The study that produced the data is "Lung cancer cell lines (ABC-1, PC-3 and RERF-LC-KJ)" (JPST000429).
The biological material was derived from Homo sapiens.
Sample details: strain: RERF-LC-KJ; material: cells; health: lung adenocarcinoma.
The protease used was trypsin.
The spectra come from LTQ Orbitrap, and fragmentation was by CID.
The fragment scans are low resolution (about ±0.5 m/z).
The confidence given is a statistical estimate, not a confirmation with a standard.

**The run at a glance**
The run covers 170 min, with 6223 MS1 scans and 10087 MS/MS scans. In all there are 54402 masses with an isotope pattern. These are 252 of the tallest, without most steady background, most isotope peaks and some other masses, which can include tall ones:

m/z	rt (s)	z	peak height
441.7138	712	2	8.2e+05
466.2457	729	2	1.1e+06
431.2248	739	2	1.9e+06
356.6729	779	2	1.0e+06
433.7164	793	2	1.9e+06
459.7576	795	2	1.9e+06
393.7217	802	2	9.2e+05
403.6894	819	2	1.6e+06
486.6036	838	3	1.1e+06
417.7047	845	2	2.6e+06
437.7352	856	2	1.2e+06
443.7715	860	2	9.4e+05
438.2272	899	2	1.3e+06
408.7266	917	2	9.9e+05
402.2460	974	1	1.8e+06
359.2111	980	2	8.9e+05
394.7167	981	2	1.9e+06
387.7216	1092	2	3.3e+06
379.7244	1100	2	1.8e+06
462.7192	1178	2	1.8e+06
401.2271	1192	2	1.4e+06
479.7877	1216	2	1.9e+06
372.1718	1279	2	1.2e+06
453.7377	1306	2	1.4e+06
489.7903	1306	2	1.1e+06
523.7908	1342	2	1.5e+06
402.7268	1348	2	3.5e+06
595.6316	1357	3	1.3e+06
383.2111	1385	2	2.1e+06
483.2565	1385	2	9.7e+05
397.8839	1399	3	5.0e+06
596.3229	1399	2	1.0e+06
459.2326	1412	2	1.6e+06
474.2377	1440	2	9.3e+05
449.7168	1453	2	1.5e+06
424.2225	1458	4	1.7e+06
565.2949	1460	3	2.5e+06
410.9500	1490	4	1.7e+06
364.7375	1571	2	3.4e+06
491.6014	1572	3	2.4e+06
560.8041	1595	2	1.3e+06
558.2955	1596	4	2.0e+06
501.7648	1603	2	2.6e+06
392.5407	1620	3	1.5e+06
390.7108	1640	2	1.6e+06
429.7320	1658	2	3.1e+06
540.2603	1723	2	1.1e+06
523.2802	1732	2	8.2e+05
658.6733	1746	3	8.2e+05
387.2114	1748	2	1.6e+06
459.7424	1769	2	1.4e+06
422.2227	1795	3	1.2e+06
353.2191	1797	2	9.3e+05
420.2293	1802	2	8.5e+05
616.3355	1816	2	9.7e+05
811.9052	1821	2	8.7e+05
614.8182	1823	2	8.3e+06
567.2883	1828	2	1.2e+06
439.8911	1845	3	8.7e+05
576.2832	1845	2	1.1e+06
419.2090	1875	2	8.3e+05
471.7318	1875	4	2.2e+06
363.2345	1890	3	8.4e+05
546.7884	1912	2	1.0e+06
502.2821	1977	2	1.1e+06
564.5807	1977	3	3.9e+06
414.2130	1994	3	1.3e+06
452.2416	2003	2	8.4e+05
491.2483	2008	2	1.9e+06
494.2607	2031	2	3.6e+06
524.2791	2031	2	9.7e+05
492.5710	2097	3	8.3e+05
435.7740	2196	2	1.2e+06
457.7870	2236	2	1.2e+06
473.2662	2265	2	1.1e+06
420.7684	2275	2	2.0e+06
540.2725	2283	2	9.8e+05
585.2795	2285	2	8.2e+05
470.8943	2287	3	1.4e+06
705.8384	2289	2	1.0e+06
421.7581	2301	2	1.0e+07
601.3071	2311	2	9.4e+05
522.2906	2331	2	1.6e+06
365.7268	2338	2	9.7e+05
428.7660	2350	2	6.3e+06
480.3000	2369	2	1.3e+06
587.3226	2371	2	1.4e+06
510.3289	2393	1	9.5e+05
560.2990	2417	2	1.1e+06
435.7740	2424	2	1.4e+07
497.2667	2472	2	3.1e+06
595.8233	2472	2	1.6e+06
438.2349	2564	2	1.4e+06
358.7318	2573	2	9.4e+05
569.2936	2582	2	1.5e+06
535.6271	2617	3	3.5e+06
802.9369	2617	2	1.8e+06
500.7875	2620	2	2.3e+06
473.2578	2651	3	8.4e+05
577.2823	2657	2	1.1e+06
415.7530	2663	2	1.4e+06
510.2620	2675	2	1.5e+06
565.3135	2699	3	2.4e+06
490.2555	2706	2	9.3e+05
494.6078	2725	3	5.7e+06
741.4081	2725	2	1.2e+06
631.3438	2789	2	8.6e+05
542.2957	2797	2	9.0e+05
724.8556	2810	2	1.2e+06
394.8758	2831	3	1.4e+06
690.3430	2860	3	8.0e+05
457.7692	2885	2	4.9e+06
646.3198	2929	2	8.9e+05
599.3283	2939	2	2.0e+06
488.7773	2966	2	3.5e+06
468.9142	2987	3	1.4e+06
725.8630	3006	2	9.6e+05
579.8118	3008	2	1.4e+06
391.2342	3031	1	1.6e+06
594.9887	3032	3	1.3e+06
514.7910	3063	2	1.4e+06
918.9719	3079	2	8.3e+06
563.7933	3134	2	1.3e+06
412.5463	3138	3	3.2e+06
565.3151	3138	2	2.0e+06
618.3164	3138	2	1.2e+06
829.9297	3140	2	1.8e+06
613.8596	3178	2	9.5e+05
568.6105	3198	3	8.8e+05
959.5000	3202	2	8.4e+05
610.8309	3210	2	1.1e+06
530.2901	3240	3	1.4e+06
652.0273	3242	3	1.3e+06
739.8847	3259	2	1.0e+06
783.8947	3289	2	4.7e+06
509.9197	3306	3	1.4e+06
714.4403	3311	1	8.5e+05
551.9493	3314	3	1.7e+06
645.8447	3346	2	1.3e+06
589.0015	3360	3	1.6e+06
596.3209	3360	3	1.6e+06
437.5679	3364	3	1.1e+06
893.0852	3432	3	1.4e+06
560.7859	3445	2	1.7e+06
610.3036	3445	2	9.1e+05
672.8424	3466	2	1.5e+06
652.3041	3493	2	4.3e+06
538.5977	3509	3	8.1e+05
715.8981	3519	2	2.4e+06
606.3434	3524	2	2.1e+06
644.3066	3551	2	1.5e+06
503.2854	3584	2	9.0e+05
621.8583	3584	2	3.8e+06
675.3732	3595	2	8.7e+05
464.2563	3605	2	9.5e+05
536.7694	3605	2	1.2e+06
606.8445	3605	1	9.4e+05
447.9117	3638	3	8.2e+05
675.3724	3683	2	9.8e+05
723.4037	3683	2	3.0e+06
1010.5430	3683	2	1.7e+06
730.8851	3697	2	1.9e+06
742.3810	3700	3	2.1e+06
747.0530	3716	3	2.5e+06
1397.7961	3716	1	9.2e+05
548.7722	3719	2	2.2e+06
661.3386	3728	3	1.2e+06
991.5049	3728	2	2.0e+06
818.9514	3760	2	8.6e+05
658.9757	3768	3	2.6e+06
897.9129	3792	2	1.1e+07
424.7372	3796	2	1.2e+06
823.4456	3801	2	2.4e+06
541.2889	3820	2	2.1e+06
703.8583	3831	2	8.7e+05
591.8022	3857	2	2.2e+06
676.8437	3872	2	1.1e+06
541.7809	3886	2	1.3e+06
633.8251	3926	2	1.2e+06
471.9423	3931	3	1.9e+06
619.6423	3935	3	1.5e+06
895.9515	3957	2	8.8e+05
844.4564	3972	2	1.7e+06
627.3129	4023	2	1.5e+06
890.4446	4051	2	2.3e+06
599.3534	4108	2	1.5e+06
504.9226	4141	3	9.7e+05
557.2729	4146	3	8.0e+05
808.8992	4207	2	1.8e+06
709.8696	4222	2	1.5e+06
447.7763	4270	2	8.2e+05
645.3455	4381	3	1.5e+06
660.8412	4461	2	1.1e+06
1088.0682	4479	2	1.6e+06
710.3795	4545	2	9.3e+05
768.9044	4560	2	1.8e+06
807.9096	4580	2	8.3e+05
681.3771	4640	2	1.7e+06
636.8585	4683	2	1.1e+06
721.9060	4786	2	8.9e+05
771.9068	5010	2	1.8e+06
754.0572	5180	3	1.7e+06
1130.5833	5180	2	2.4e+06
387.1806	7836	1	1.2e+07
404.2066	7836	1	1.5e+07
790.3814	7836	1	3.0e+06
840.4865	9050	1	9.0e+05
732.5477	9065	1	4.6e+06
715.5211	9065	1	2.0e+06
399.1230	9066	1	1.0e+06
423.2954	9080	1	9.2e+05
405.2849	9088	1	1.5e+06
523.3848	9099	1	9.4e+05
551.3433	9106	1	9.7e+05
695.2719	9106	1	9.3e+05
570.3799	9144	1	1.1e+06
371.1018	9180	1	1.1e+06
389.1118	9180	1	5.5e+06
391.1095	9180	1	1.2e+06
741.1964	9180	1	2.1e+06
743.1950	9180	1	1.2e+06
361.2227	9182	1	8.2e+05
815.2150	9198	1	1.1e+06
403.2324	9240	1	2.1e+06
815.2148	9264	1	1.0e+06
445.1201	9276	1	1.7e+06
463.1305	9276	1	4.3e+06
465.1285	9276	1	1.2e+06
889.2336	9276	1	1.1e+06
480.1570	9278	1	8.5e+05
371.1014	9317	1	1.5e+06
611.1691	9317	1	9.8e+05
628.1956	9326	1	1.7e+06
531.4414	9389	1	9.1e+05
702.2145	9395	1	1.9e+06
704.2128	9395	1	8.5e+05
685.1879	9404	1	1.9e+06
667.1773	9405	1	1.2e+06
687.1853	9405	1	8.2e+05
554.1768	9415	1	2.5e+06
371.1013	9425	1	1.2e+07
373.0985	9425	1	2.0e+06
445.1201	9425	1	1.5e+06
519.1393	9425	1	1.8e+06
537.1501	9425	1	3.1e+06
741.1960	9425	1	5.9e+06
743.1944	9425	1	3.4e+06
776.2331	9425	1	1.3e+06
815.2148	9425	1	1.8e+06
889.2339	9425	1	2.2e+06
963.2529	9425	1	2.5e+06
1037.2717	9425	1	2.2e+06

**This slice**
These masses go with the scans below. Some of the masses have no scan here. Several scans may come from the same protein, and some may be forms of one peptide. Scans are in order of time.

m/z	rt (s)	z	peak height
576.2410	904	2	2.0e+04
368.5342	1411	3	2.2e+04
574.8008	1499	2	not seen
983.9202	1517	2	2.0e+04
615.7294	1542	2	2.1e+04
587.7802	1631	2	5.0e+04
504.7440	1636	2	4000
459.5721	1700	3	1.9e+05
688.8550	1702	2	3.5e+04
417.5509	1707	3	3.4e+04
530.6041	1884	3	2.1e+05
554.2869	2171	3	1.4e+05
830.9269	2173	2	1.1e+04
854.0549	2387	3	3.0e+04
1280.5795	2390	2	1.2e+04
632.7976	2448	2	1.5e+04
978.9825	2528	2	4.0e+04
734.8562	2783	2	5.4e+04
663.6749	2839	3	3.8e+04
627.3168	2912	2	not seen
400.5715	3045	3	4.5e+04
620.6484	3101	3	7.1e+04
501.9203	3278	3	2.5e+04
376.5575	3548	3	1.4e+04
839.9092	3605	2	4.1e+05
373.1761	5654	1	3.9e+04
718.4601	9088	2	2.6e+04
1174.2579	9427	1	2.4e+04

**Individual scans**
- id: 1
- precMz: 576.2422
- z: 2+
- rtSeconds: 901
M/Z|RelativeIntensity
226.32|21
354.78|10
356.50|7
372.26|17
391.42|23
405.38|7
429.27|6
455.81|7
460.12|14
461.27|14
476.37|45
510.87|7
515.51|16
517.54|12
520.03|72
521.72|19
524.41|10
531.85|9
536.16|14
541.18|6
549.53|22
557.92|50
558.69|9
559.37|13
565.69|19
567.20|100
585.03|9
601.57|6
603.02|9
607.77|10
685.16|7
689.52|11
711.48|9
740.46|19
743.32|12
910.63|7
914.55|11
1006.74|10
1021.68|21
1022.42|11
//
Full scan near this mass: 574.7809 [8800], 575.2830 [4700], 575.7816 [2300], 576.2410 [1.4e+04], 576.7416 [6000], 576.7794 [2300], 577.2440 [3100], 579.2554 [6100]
Interpretation: [+42.0106]-ASGGGGC[+71.0371]SASER, probability 90%
Protein: Sorting nexin-1 (SNX1, Q13596)
Ions assigned: 372.26: b5, 391.42: y3, 429.27: b6, 476.37: y10²⁺, 510.87: y11-H2O²⁺, 520.03: y11²⁺, 549.53: y5, 567.20: precursor-H2O²⁺, 743.32: b9-H2O

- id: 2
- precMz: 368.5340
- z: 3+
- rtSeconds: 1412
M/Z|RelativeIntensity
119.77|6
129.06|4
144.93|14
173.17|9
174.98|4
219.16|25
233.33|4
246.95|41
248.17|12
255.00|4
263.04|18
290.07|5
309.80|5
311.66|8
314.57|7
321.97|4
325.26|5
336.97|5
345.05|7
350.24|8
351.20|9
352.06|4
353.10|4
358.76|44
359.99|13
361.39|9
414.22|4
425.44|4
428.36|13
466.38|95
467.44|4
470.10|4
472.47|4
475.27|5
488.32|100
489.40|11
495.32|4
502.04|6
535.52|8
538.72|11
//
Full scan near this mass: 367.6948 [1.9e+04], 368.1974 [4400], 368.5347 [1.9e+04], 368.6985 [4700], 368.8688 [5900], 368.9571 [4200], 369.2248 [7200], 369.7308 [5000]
Interpretation: KYC[+71.0371]HRGLR, probability 80%; else something else, probability 20%
Protein: Dimethyladenosine transferase 1, mitochondrial (TFB1M, Q8WVM0), if the peptide is right
Ions assigned: 144.93: y2²⁺, 173.17: y3²⁺, 174.98: y1, 466.38: b3, 467.44: b3+i, 488.32: y7²⁺

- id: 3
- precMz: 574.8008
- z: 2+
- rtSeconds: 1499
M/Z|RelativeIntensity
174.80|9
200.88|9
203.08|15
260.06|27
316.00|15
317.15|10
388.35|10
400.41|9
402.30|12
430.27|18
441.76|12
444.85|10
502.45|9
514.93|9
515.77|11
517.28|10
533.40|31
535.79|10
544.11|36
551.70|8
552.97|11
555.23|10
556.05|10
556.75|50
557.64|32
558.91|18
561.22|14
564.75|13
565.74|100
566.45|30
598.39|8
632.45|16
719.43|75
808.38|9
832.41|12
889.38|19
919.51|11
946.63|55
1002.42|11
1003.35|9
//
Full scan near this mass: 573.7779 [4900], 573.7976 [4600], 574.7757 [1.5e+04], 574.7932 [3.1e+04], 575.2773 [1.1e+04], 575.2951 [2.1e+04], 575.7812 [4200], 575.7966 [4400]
Interpretation: GGFGGRGGGRGGR at M+1, probability 30%; else GAEGSMRGARR at M+1, probability 20%; else something else, probability 50%
The fragments do not clearly separate these candidates.
Ions assigned under the best match: 502.45: y5, 517.28: y11²⁺, 565.74: precursor-H2O²⁺

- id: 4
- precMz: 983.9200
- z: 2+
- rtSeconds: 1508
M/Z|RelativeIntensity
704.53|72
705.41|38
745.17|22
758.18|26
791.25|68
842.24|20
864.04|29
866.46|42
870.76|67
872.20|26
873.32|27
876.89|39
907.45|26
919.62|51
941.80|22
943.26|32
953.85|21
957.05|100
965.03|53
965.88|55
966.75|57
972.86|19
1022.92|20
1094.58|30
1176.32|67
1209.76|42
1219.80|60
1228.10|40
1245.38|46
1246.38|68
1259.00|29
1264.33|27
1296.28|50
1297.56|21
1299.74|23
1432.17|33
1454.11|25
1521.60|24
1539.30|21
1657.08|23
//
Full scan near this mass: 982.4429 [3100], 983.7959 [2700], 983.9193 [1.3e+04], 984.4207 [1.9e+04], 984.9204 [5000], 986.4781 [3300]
Interpretation: ELGGADGASDSTDSPASC[+71.0371]QK, probability 90%
Protein: Tensin-4 (TNS4, Q8IZW8)
Ions assigned: 704.53: y6, 705.41: y6+i, 758.18: b9, 791.25: y7, 873.32: b10, 919.62: y19²⁺, 1094.58: y10, 1176.32: b13, 1209.76: y11, 1245.38: b14-H2O, 1296.28: y12, 1521.60: y15-H2O, 1539.30: y15

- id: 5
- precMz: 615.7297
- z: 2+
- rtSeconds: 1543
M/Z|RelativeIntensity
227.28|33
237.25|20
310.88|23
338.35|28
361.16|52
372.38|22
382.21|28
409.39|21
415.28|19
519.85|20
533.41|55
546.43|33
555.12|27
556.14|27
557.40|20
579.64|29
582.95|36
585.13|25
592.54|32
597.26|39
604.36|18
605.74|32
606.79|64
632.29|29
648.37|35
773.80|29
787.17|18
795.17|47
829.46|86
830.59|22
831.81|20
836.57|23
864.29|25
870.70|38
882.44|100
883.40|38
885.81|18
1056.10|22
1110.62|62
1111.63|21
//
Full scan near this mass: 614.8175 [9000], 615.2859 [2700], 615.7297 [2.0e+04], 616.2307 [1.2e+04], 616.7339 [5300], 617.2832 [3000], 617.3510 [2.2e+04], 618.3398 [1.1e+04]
Interpretation: C[+71.0371]C[+71.0371]SFDGDADR, probability 90%
Protein: Phosphoacetylglucosamine mutase (PGM3, O95394)
Ions assigned: 361.16: y3, 533.41: y5, 606.79: precursor-H2O²⁺, 648.37: y6, 795.17: y7, 882.44: y8, 883.40: y8+i

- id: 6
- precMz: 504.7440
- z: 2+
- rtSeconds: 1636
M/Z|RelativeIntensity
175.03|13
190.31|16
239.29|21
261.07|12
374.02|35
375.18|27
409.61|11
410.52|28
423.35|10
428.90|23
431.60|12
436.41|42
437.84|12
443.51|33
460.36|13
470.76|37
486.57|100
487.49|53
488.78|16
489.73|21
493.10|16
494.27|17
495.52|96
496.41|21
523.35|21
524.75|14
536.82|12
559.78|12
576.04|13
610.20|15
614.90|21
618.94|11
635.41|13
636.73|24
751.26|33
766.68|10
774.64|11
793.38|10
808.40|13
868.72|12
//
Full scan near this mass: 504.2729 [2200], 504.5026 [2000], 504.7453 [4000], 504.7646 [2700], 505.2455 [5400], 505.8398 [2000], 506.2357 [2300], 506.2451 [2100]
Interpretation: SAVDLSC[+71.0371]SR, probability 90%
Protein: Plakophilin-3 (PKP3, Q9Y446)
Ions assigned: 436.41: y3, 486.57: b5, 495.52: precursor-H2O²⁺, 523.35: y4, 636.73: y5, 751.26: y6

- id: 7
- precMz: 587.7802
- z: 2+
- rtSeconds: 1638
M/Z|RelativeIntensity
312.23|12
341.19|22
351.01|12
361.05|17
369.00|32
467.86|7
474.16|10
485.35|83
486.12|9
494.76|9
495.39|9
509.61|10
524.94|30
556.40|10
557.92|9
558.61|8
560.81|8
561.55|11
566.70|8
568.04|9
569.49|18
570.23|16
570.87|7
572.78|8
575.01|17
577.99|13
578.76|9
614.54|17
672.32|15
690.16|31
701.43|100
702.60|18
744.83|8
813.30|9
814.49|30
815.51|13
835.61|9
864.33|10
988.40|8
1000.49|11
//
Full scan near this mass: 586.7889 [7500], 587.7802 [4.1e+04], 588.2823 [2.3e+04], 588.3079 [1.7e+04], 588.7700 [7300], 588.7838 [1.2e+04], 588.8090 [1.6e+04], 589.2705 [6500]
Interpretation: ADC[+71.0371]ISEPVNR, probability 90%
Protein: Glycerol-3-phosphate dehydrogenase, mitochondrial (GPD2, P43304)
Ions assigned: 361.05: b3, 474.16: b4, 485.35: y4, 494.76: y8²⁺, 614.54: y5, 672.32: b6-H2O, 690.16: b6, 701.43: y6, 702.60: y6+i, 814.49: y7, 815.51: y7+i, 988.40: y8, 1000.49: b9

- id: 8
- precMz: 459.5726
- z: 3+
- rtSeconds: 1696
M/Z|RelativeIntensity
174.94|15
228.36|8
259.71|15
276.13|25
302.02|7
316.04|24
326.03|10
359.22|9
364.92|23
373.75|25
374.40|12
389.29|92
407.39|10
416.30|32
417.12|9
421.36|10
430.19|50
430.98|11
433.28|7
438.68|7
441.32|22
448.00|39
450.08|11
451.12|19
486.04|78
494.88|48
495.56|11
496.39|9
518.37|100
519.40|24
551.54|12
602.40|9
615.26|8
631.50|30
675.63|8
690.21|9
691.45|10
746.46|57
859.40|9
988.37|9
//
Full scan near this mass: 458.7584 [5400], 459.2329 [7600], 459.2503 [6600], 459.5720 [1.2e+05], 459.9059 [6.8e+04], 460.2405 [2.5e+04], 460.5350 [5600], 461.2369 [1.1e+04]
Interpretation: KGESQTDIEITR, probability 90%; else KM(ox)IEDLQNELK, probability 5%
The fragments do not clearly separate these candidates.
Protein: T-complex protein 1 subunit gamma (CCT3, P49368)
Ions assigned under the best match: 174.94: y1, 259.71: y4²⁺, 276.13: y2, 316.04: b6²⁺ or y5²⁺, 364.92: b7-H2O²⁺ or y6-H2O²⁺, 373.75: b7²⁺ or y6²⁺, 389.29: y3, 421.36: b8-H2O²⁺, 430.19: b8²⁺, 486.04: b9-H2O²⁺, 494.88: b9²⁺, 518.37: y4, 519.40: y4+i, 551.54: b10²⁺, 631.50: y5, 746.46: y6 or b7, 859.40: b8, 988.37: b9

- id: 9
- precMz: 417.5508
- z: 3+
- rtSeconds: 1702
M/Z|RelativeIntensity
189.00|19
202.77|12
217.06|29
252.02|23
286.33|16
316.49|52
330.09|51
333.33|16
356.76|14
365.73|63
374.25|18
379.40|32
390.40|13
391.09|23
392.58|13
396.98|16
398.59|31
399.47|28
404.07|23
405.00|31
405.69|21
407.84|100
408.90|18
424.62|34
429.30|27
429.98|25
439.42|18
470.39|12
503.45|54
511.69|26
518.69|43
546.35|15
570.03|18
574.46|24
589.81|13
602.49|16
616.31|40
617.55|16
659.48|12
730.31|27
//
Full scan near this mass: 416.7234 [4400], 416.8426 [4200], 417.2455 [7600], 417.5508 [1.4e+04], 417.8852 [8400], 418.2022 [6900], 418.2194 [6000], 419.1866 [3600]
Interpretation: no confident match

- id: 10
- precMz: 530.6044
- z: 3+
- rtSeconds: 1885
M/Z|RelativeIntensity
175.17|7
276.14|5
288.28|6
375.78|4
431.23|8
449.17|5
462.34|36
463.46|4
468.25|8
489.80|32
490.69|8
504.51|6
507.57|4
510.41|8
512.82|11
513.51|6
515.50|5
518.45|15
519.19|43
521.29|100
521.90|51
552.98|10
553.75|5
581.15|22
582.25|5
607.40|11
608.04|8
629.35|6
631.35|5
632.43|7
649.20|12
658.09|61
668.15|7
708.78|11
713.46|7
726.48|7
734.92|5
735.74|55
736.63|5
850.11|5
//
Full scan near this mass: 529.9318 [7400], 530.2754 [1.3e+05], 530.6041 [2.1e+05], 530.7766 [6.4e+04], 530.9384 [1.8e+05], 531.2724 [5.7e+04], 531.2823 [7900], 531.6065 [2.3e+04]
Interpretation: C[+71.0371]TTSILHNLSHHR, probability 90%
Protein: Junction plakoglobin (JUP, P14923)
Ions assigned: 175.17: y1, 276.14: b2, 431.23: y3-H2O, 449.17: y3, 462.34: b8-H2O²⁺, 507.57: y8²⁺, 607.40: y10²⁺, 649.20: y5, 658.09: y11²⁺, 708.78: y12²⁺ or b12²⁺

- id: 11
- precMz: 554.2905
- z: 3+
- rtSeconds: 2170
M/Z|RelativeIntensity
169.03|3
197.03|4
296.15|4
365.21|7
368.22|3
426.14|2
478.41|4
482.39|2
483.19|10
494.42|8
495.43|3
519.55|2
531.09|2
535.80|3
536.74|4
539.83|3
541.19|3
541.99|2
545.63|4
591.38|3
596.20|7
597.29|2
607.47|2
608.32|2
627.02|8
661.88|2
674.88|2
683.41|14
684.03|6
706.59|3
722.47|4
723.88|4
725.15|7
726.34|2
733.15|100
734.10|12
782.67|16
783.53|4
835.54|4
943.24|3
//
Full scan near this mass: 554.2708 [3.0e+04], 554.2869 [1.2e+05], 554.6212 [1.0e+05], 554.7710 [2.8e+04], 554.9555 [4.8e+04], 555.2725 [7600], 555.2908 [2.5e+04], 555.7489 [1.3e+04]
Interpretation: PVVIC[+71.0371]DKEDTETIK, probability 90%
Protein: Glutamine--fructose-6-phosphate aminotransferase [isomerizing] 1 (GFPT1, Q06210)
Ions assigned: 197.03: b2, 478.41: b8²⁺, 482.39: y8²⁺, 483.19: y12-H2O³⁺, 535.80: b9²⁺, 539.83: y9²⁺, 591.38: y5, 627.02: y10²⁺, 683.41: y11²⁺, 706.59: y6, 733.15: y12²⁺, 782.67: y13²⁺, 835.54: y7

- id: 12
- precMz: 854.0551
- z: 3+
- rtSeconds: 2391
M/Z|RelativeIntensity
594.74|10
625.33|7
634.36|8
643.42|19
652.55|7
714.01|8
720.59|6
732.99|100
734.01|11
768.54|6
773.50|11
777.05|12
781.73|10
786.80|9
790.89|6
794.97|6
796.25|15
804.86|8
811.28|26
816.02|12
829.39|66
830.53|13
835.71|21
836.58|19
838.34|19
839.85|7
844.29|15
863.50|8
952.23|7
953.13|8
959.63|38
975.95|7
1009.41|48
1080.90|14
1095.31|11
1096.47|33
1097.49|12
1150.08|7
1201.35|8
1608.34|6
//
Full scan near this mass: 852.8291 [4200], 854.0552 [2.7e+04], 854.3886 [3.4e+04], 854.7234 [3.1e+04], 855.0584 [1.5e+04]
Interpretation: GTEAGQVGEPGIPTGEAGPSC[+71.0371]SSASDK, probability 90%
Protein: Protein phosphatase 1G (PPM1G, O15355)
Ions assigned: 643.42: b7, 732.99: y15²⁺, 768.54: y7, 796.25: b18-H2O²⁺, 804.86: b18²⁺, 811.28: b9-H2O, 829.39: b9, 830.53: b9+i, 838.34: y8-NH3, 952.23: y9, 959.63: y20²⁺, 1009.41: y10, 1096.47: b12, 1097.49: b12+i, 1150.08: b25²⁺

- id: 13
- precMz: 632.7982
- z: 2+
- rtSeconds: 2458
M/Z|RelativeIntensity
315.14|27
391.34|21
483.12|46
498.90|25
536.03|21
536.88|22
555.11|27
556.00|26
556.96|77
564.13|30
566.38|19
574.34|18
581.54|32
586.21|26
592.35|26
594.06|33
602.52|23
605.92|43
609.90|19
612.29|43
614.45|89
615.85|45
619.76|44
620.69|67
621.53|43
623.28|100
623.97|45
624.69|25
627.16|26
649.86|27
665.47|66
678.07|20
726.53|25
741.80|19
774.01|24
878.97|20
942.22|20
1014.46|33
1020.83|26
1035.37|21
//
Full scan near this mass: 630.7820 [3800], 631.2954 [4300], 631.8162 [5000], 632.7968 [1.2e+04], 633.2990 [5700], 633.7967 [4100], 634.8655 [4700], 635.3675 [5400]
Interpretation: SYSYVC[+71.0371]GISSK, probability 90%
Protein: GMP synthase [glutamine-hydrolyzing] (GMPS, P49915)
Ions assigned: 483.12: b4-H2O, 498.90: y9-H2O²⁺, 623.97: precursor-H2O²⁺, 665.47: y6, 1014.46: y9

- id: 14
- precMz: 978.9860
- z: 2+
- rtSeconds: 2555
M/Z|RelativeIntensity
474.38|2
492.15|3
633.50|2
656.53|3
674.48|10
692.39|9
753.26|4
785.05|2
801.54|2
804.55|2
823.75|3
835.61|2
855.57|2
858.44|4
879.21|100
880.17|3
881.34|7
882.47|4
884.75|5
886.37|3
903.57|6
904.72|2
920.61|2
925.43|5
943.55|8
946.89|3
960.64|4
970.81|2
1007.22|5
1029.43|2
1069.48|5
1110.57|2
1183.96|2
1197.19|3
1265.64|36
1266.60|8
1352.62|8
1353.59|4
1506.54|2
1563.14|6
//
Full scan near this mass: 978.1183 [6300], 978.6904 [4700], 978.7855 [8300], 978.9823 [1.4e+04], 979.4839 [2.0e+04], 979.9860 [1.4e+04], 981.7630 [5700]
Interpretation: C[+71.0371]DVC[+71.0371]EKSFKSISNLNK, probability 40%; else AEGPLREEFRHEAM[+15.9949]LR, probability 25%; else something else, probability 35%
The fragments do not clearly separate these candidates.
Protein: Zinc finger protein 840 (ZNF840P, A6NDX5), if the peptide is right
Ions assigned under the best match: 633.50: y11²⁺, 674.48: b5-H2O, 692.39: b5, 785.05: y13²⁺, 879.21: a7, 903.57: y8, 904.72: y8+i, 1265.64: y11, 1266.60: y11+i

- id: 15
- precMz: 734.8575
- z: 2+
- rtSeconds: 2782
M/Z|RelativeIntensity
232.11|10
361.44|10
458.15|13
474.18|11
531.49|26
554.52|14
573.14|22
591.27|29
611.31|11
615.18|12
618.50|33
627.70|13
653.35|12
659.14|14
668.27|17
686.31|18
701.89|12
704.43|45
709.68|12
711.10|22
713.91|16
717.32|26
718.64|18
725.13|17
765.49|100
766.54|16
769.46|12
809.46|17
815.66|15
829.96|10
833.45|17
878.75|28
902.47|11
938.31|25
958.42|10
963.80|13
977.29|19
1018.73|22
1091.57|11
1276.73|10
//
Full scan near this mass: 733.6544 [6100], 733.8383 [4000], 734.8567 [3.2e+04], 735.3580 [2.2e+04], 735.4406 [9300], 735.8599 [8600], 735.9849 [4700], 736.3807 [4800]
Interpretation: SSSESLIFSGNQGR, probability 90%
Protein: Tensin-4 (TNS4, Q8IZW8)
Ions assigned: 232.11: y2, 474.18: y4, 531.49: y5, 591.27: b6, 618.50: y6, 686.31: b7-H2O, 704.43: b7, 765.49: y7, 766.54: y7+i, 833.45: b8-H2O, 878.75: y8, 1091.57: b11-H2O, 1276.73: b13-H2O or y12-H2O

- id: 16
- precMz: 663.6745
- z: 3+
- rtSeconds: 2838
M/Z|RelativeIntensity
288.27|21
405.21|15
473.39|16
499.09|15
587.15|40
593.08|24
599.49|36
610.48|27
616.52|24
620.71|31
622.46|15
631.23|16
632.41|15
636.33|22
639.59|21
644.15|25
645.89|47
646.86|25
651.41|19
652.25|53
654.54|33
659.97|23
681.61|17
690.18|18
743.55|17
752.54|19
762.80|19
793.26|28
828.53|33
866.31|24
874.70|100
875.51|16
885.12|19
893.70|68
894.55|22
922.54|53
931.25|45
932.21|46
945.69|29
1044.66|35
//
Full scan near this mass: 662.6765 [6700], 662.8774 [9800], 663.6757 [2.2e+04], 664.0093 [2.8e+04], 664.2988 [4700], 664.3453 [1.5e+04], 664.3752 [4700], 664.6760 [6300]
Interpretation: none found

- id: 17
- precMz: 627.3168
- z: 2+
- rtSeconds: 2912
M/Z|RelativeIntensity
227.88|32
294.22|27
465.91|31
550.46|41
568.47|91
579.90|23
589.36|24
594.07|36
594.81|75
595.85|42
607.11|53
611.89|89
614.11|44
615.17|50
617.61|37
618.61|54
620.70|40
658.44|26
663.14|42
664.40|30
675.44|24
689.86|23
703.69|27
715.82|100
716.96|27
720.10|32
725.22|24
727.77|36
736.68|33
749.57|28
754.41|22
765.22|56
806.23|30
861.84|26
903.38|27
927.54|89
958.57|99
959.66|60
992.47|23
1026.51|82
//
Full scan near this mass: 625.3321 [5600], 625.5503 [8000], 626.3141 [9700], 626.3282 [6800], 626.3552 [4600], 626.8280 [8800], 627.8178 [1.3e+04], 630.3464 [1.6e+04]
Interpretation: NIVSDC[+71.0371]SAFVK, probability 90%
Protein: Long-chain-fatty-acid--CoA ligase 1 (ACSL1, P33121)
Ions assigned: 618.61: precursor-H2O²⁺, 725.22: y6, 927.54: y8, 1026.51: y9

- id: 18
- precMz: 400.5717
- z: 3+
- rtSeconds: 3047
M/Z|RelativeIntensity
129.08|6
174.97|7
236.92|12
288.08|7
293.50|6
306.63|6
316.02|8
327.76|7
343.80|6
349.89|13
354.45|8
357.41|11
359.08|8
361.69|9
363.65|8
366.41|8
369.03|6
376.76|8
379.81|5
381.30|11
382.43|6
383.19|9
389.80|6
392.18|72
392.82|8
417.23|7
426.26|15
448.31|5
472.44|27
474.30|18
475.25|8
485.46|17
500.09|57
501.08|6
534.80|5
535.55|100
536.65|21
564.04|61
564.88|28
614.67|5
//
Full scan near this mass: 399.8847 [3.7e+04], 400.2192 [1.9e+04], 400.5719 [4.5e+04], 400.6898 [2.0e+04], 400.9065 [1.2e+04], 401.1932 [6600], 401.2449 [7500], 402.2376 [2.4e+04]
Interpretation: EVQQLQGKIR at M+1, probability 70%; else something else, probability 30%
Protein: Ribosome-binding protein 1 (RRBP1, Q9P2E9), if the peptide is right
Ions assigned: 174.97: y1, 288.08: y2, 363.65: b6²⁺, 383.19: b7-H2O²⁺, 392.18: b7²⁺, 485.46: b4 or y8²⁺, 535.55: y9²⁺

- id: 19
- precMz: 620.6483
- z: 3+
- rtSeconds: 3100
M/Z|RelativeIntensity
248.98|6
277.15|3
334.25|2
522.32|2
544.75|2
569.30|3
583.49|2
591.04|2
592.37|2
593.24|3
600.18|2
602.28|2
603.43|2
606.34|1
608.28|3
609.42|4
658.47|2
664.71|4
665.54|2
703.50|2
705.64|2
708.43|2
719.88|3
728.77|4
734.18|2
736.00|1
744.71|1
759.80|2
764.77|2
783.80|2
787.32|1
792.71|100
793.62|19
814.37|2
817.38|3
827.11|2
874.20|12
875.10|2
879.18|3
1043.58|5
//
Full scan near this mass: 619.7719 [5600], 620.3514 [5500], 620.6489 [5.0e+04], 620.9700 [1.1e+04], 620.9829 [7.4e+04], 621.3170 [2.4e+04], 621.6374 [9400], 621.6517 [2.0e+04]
Interpretation: LYGAQFHPEVGLTENGK, probability 99%
Protein: GMP synthase [glutamine-hydrolyzing] (GMPS, P49915)
Ions assigned: 277.15: b2, 600.18: b11²⁺, 792.71: y15²⁺, 874.20: y16²⁺

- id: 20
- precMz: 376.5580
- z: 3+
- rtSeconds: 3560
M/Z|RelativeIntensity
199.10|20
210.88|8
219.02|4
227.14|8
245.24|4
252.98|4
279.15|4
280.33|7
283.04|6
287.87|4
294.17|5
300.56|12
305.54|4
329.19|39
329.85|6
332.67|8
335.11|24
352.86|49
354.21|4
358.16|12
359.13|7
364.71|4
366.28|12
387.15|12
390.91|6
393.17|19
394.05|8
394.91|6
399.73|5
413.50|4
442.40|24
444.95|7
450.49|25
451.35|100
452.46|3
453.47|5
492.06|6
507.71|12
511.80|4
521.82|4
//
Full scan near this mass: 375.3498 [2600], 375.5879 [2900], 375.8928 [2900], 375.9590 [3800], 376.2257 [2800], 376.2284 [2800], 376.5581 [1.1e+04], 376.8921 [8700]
Interpretation: IIEPVAAMRK, probability 95%
Protein: Histone-lysine N-methyltransferase 2D (KMT2D, O14686)
Ions assigned: 199.10: a2, 227.14: b2, 387.15: y7²⁺, 442.40: y8-H2O²⁺, 451.35: y8²⁺, 507.71: y9²⁺

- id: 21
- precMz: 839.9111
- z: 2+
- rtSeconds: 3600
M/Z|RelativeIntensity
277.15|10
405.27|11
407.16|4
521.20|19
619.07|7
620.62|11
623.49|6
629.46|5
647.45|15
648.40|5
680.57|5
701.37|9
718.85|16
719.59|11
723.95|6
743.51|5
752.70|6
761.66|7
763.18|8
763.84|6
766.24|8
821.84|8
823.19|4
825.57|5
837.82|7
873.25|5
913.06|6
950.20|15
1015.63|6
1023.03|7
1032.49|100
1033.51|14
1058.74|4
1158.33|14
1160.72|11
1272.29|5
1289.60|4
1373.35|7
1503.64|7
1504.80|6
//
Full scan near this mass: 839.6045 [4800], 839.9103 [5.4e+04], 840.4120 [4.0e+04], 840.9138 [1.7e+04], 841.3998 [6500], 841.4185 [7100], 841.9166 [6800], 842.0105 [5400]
Interpretation: EIFEQPESVVNTMR, probability 99%
Protein: Glutamine--fructose-6-phosphate aminotransferase [isomerizing] 1 (GFPT1, Q06210)
Ions assigned: 407.16: y3, 521.20: y4, 620.62: y5, 629.46: b5-H2O, 647.45: b5, 648.40: b5+i, 701.37: y6-H2O, 718.85: y12²⁺, 719.59: y6, 1015.63: y9-NH3, 1032.49: y9, 1033.51: y9+i, 1160.72: y10, 1289.60: y11

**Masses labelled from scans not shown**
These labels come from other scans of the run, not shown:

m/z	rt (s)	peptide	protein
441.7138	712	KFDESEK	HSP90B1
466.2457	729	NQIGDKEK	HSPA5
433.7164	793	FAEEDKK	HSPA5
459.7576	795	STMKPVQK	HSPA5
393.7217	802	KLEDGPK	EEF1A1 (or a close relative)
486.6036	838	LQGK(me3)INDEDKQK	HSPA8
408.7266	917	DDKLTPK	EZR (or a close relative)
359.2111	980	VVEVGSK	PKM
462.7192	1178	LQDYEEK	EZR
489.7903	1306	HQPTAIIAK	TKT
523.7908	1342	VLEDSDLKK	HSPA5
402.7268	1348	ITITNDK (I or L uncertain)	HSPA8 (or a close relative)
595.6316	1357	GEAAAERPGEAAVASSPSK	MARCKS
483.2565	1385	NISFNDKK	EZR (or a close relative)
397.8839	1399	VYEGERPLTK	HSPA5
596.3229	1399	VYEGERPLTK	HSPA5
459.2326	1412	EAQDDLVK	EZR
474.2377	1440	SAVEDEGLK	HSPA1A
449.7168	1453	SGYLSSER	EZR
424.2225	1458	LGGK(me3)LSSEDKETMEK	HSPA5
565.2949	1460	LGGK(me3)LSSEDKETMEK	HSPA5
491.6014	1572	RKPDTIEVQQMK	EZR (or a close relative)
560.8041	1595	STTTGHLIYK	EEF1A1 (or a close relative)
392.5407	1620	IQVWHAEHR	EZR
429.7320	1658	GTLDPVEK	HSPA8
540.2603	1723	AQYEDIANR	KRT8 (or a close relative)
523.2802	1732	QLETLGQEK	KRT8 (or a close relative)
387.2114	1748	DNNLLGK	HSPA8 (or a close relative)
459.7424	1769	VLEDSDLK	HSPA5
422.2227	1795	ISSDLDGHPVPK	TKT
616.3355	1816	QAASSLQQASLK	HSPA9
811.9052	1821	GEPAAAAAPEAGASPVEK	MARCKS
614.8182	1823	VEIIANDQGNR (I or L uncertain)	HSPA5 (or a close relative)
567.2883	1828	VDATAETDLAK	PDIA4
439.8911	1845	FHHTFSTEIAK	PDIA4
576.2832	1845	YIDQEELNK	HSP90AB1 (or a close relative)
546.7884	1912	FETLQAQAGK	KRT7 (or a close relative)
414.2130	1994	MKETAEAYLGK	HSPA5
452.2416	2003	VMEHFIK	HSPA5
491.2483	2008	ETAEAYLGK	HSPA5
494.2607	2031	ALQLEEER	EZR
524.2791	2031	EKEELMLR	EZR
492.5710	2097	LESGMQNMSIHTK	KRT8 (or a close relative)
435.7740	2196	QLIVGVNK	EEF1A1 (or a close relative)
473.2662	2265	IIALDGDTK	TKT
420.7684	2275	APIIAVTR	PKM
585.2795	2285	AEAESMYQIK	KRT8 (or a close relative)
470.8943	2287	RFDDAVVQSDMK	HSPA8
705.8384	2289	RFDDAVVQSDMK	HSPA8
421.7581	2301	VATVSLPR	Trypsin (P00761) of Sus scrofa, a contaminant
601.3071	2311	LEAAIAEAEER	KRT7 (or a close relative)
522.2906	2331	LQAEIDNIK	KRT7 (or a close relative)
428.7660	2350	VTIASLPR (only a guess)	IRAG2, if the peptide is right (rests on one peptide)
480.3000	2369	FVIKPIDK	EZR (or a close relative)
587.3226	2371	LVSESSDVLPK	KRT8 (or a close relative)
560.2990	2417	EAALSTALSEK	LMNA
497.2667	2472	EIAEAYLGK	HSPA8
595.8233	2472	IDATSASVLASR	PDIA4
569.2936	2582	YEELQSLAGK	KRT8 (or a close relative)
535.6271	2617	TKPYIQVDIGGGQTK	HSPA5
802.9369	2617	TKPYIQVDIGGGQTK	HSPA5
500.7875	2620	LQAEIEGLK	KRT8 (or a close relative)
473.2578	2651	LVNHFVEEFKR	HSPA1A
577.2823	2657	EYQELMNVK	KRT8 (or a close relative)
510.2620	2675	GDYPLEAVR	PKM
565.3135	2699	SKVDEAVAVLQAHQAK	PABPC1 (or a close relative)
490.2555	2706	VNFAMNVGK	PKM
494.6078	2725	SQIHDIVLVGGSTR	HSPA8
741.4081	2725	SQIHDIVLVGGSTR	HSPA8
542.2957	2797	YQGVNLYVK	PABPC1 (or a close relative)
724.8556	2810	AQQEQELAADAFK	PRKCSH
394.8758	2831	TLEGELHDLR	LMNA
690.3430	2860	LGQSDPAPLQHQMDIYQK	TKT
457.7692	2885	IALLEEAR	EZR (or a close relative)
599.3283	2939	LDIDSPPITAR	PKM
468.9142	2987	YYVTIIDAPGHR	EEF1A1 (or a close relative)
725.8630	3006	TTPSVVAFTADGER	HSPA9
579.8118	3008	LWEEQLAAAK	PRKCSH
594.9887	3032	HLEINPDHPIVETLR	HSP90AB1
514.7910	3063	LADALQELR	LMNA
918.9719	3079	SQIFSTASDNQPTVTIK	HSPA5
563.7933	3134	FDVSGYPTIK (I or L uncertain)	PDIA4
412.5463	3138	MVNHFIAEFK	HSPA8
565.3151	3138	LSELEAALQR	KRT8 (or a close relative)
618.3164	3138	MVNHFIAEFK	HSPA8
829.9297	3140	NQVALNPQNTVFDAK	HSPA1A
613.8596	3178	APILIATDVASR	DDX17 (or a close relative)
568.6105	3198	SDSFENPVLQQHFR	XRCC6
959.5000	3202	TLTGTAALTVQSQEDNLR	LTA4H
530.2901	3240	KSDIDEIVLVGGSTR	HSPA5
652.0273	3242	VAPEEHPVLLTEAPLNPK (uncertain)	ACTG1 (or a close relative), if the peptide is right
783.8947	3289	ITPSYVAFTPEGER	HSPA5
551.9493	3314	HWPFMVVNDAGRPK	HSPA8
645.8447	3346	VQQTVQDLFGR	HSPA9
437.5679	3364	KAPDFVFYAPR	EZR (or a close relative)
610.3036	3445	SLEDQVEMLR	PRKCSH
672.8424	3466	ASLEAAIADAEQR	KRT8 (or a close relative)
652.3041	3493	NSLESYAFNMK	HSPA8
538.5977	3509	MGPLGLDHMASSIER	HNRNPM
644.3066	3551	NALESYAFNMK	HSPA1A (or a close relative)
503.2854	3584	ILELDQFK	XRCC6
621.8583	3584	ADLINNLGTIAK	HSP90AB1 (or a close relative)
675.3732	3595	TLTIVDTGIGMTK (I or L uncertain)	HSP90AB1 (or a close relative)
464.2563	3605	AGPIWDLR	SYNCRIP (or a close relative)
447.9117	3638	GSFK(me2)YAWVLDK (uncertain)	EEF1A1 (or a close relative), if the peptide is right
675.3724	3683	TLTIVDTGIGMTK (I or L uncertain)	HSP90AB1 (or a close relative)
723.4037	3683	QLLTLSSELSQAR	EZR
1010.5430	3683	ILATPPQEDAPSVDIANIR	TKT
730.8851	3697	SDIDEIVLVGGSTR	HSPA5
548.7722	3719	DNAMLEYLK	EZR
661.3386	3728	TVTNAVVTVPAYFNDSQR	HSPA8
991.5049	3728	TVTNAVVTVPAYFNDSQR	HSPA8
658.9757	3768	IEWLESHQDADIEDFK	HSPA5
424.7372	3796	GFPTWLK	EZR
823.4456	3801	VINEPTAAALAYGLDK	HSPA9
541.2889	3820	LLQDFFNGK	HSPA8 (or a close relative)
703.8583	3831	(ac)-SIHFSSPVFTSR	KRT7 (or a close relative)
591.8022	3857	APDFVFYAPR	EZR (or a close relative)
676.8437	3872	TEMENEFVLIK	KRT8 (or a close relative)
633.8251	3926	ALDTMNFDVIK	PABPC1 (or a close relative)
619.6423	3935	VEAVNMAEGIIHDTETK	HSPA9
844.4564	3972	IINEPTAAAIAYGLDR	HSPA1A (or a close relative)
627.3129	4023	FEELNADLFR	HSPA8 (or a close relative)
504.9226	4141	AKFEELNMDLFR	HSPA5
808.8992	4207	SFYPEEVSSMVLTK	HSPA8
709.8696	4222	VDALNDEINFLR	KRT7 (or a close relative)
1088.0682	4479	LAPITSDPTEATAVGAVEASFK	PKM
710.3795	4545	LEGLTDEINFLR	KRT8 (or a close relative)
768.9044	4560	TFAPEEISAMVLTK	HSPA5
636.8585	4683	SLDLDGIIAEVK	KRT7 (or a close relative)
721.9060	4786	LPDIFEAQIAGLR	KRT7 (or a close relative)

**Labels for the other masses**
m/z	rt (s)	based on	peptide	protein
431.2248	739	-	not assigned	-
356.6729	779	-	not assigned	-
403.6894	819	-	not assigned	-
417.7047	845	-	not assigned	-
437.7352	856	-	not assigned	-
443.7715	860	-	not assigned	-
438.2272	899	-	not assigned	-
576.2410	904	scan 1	[+42.0106]-ASGGGGC[+71.0371]SASER	SNX1
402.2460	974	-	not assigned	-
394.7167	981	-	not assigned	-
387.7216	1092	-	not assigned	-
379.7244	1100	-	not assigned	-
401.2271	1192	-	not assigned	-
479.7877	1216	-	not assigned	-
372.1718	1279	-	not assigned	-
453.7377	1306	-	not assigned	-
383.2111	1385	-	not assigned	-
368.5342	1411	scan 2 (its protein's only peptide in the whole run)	KYC[+71.0371]HRGLR (uncertain)	TFB1M, if the peptide is right (rests on one peptide)
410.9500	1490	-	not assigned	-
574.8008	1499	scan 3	GGFGGRGGGRGGR at M+1 (only a guess)	-
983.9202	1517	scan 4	ELGGADGASDSTDSPASC[+71.0371]QK	TNS4
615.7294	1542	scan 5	C[+71.0371]C[+71.0371]SFDGDADR	PGM3
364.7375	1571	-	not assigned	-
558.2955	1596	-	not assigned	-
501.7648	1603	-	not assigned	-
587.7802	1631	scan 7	ADC[+71.0371]ISEPVNR	GPD2
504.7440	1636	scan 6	SAVDLSC[+71.0371]SR	PKP3
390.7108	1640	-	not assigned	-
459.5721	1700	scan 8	KGESQTDIEITR	CCT3
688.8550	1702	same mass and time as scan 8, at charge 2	KGESQTDIEITR	CCT3
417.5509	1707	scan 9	not assigned	-
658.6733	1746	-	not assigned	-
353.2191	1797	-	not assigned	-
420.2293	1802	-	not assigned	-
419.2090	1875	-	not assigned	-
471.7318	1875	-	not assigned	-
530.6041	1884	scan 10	C[+71.0371]TTSILHNLSHHR	JUP
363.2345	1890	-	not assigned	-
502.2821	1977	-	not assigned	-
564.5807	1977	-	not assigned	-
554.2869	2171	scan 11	PVVIC[+71.0371]DKEDTETIK	GFPT1
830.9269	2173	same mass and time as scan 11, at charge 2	PVVIC[+71.0371]DKEDTETIK	GFPT1
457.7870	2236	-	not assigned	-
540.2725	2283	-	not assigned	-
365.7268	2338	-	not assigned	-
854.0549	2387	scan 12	GTEAGQVGEPGIPTGEAGPSC[+71.0371]SSASDK	PPM1G
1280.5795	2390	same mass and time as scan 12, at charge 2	GTEAGQVGEPGIPTGEAGPSC[+71.0371]SSASDK	PPM1G
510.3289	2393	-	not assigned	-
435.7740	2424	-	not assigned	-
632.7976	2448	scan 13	SYSYVC[+71.0371]GISSK	GMPS
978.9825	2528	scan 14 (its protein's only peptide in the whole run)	C[+71.0371]DVC[+71.0371]EKSFKSISNLNK (only a guess)	ZNF840P, if the peptide is right (rests on one peptide)
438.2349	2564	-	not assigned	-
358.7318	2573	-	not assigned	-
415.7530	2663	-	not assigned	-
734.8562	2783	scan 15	SSSESLIFSGNQGR	TNS4
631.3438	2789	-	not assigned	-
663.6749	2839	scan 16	not assigned	-
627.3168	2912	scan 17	NIVSDC[+71.0371]SAFVK	ACSL1
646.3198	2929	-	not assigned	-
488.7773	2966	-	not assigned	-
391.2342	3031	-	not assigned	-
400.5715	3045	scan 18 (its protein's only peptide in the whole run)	EVQQLQGKIR at M+1 (uncertain)	RRBP1, if the peptide is right (rests on one peptide)
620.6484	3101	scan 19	LYGAQFHPEVGLTENGK	GMPS
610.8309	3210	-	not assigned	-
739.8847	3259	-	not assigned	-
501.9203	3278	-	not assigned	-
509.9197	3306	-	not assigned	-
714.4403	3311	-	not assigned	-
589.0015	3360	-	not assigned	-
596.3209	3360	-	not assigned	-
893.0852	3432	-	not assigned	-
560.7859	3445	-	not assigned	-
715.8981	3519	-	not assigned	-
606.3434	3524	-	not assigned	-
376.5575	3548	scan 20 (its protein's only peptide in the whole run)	IIEPVAAMRK	KMT2D (rests on one peptide)
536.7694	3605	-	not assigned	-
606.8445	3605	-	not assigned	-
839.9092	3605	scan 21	EIFEQPESVVNTMR	GFPT1
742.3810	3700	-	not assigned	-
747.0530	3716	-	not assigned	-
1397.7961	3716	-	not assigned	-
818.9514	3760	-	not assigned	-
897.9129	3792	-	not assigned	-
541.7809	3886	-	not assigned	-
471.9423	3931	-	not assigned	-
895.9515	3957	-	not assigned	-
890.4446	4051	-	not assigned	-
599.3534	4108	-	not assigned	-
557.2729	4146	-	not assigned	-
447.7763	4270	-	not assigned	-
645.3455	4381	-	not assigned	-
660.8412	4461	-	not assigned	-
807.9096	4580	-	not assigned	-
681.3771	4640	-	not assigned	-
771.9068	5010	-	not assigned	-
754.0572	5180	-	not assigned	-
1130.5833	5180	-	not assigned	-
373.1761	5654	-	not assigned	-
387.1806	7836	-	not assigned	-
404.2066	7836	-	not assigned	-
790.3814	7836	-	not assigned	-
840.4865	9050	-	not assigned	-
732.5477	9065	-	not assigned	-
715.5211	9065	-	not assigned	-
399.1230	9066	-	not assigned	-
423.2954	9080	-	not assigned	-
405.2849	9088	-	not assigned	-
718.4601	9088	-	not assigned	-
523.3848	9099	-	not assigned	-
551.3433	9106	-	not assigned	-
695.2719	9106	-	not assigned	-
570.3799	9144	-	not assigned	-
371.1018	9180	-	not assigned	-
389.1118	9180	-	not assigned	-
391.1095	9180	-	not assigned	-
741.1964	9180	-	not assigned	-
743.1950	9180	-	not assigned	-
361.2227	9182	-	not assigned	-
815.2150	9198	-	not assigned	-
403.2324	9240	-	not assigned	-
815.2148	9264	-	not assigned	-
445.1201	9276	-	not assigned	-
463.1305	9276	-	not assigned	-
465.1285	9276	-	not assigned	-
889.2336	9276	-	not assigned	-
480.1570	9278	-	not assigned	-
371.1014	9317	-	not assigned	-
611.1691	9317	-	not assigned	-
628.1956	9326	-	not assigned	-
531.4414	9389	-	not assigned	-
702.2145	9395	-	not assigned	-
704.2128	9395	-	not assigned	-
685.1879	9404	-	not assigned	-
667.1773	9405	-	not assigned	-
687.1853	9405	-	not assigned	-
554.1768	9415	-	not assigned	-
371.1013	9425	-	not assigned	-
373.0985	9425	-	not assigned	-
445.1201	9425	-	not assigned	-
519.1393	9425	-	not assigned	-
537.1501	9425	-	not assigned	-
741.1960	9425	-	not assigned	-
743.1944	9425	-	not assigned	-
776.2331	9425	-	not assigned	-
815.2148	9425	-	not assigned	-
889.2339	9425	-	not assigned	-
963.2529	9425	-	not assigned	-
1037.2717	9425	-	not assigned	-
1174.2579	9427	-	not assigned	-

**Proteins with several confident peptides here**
- Scans 4 and 15: 2 peptides of Tensin-4 (TNS4, Q8IZW8). These scans cover residues 196-209 and 558-577 of its 715 residues.
- Scans 11 and 21: 2 peptides of Glutamine--fructose-6-phosphate aminotransferase [isomerizing] 1 (GFPT1, Q06210). These scans cover residues 346-359 and 634-647 of its 699 residues.
- Scans 13 and 19: 2 peptides of GMP synthase [glutamine-hydrolyzing] (GMPS, P49915). These scans cover residues 184-200 and 525-535 of its 693 residues.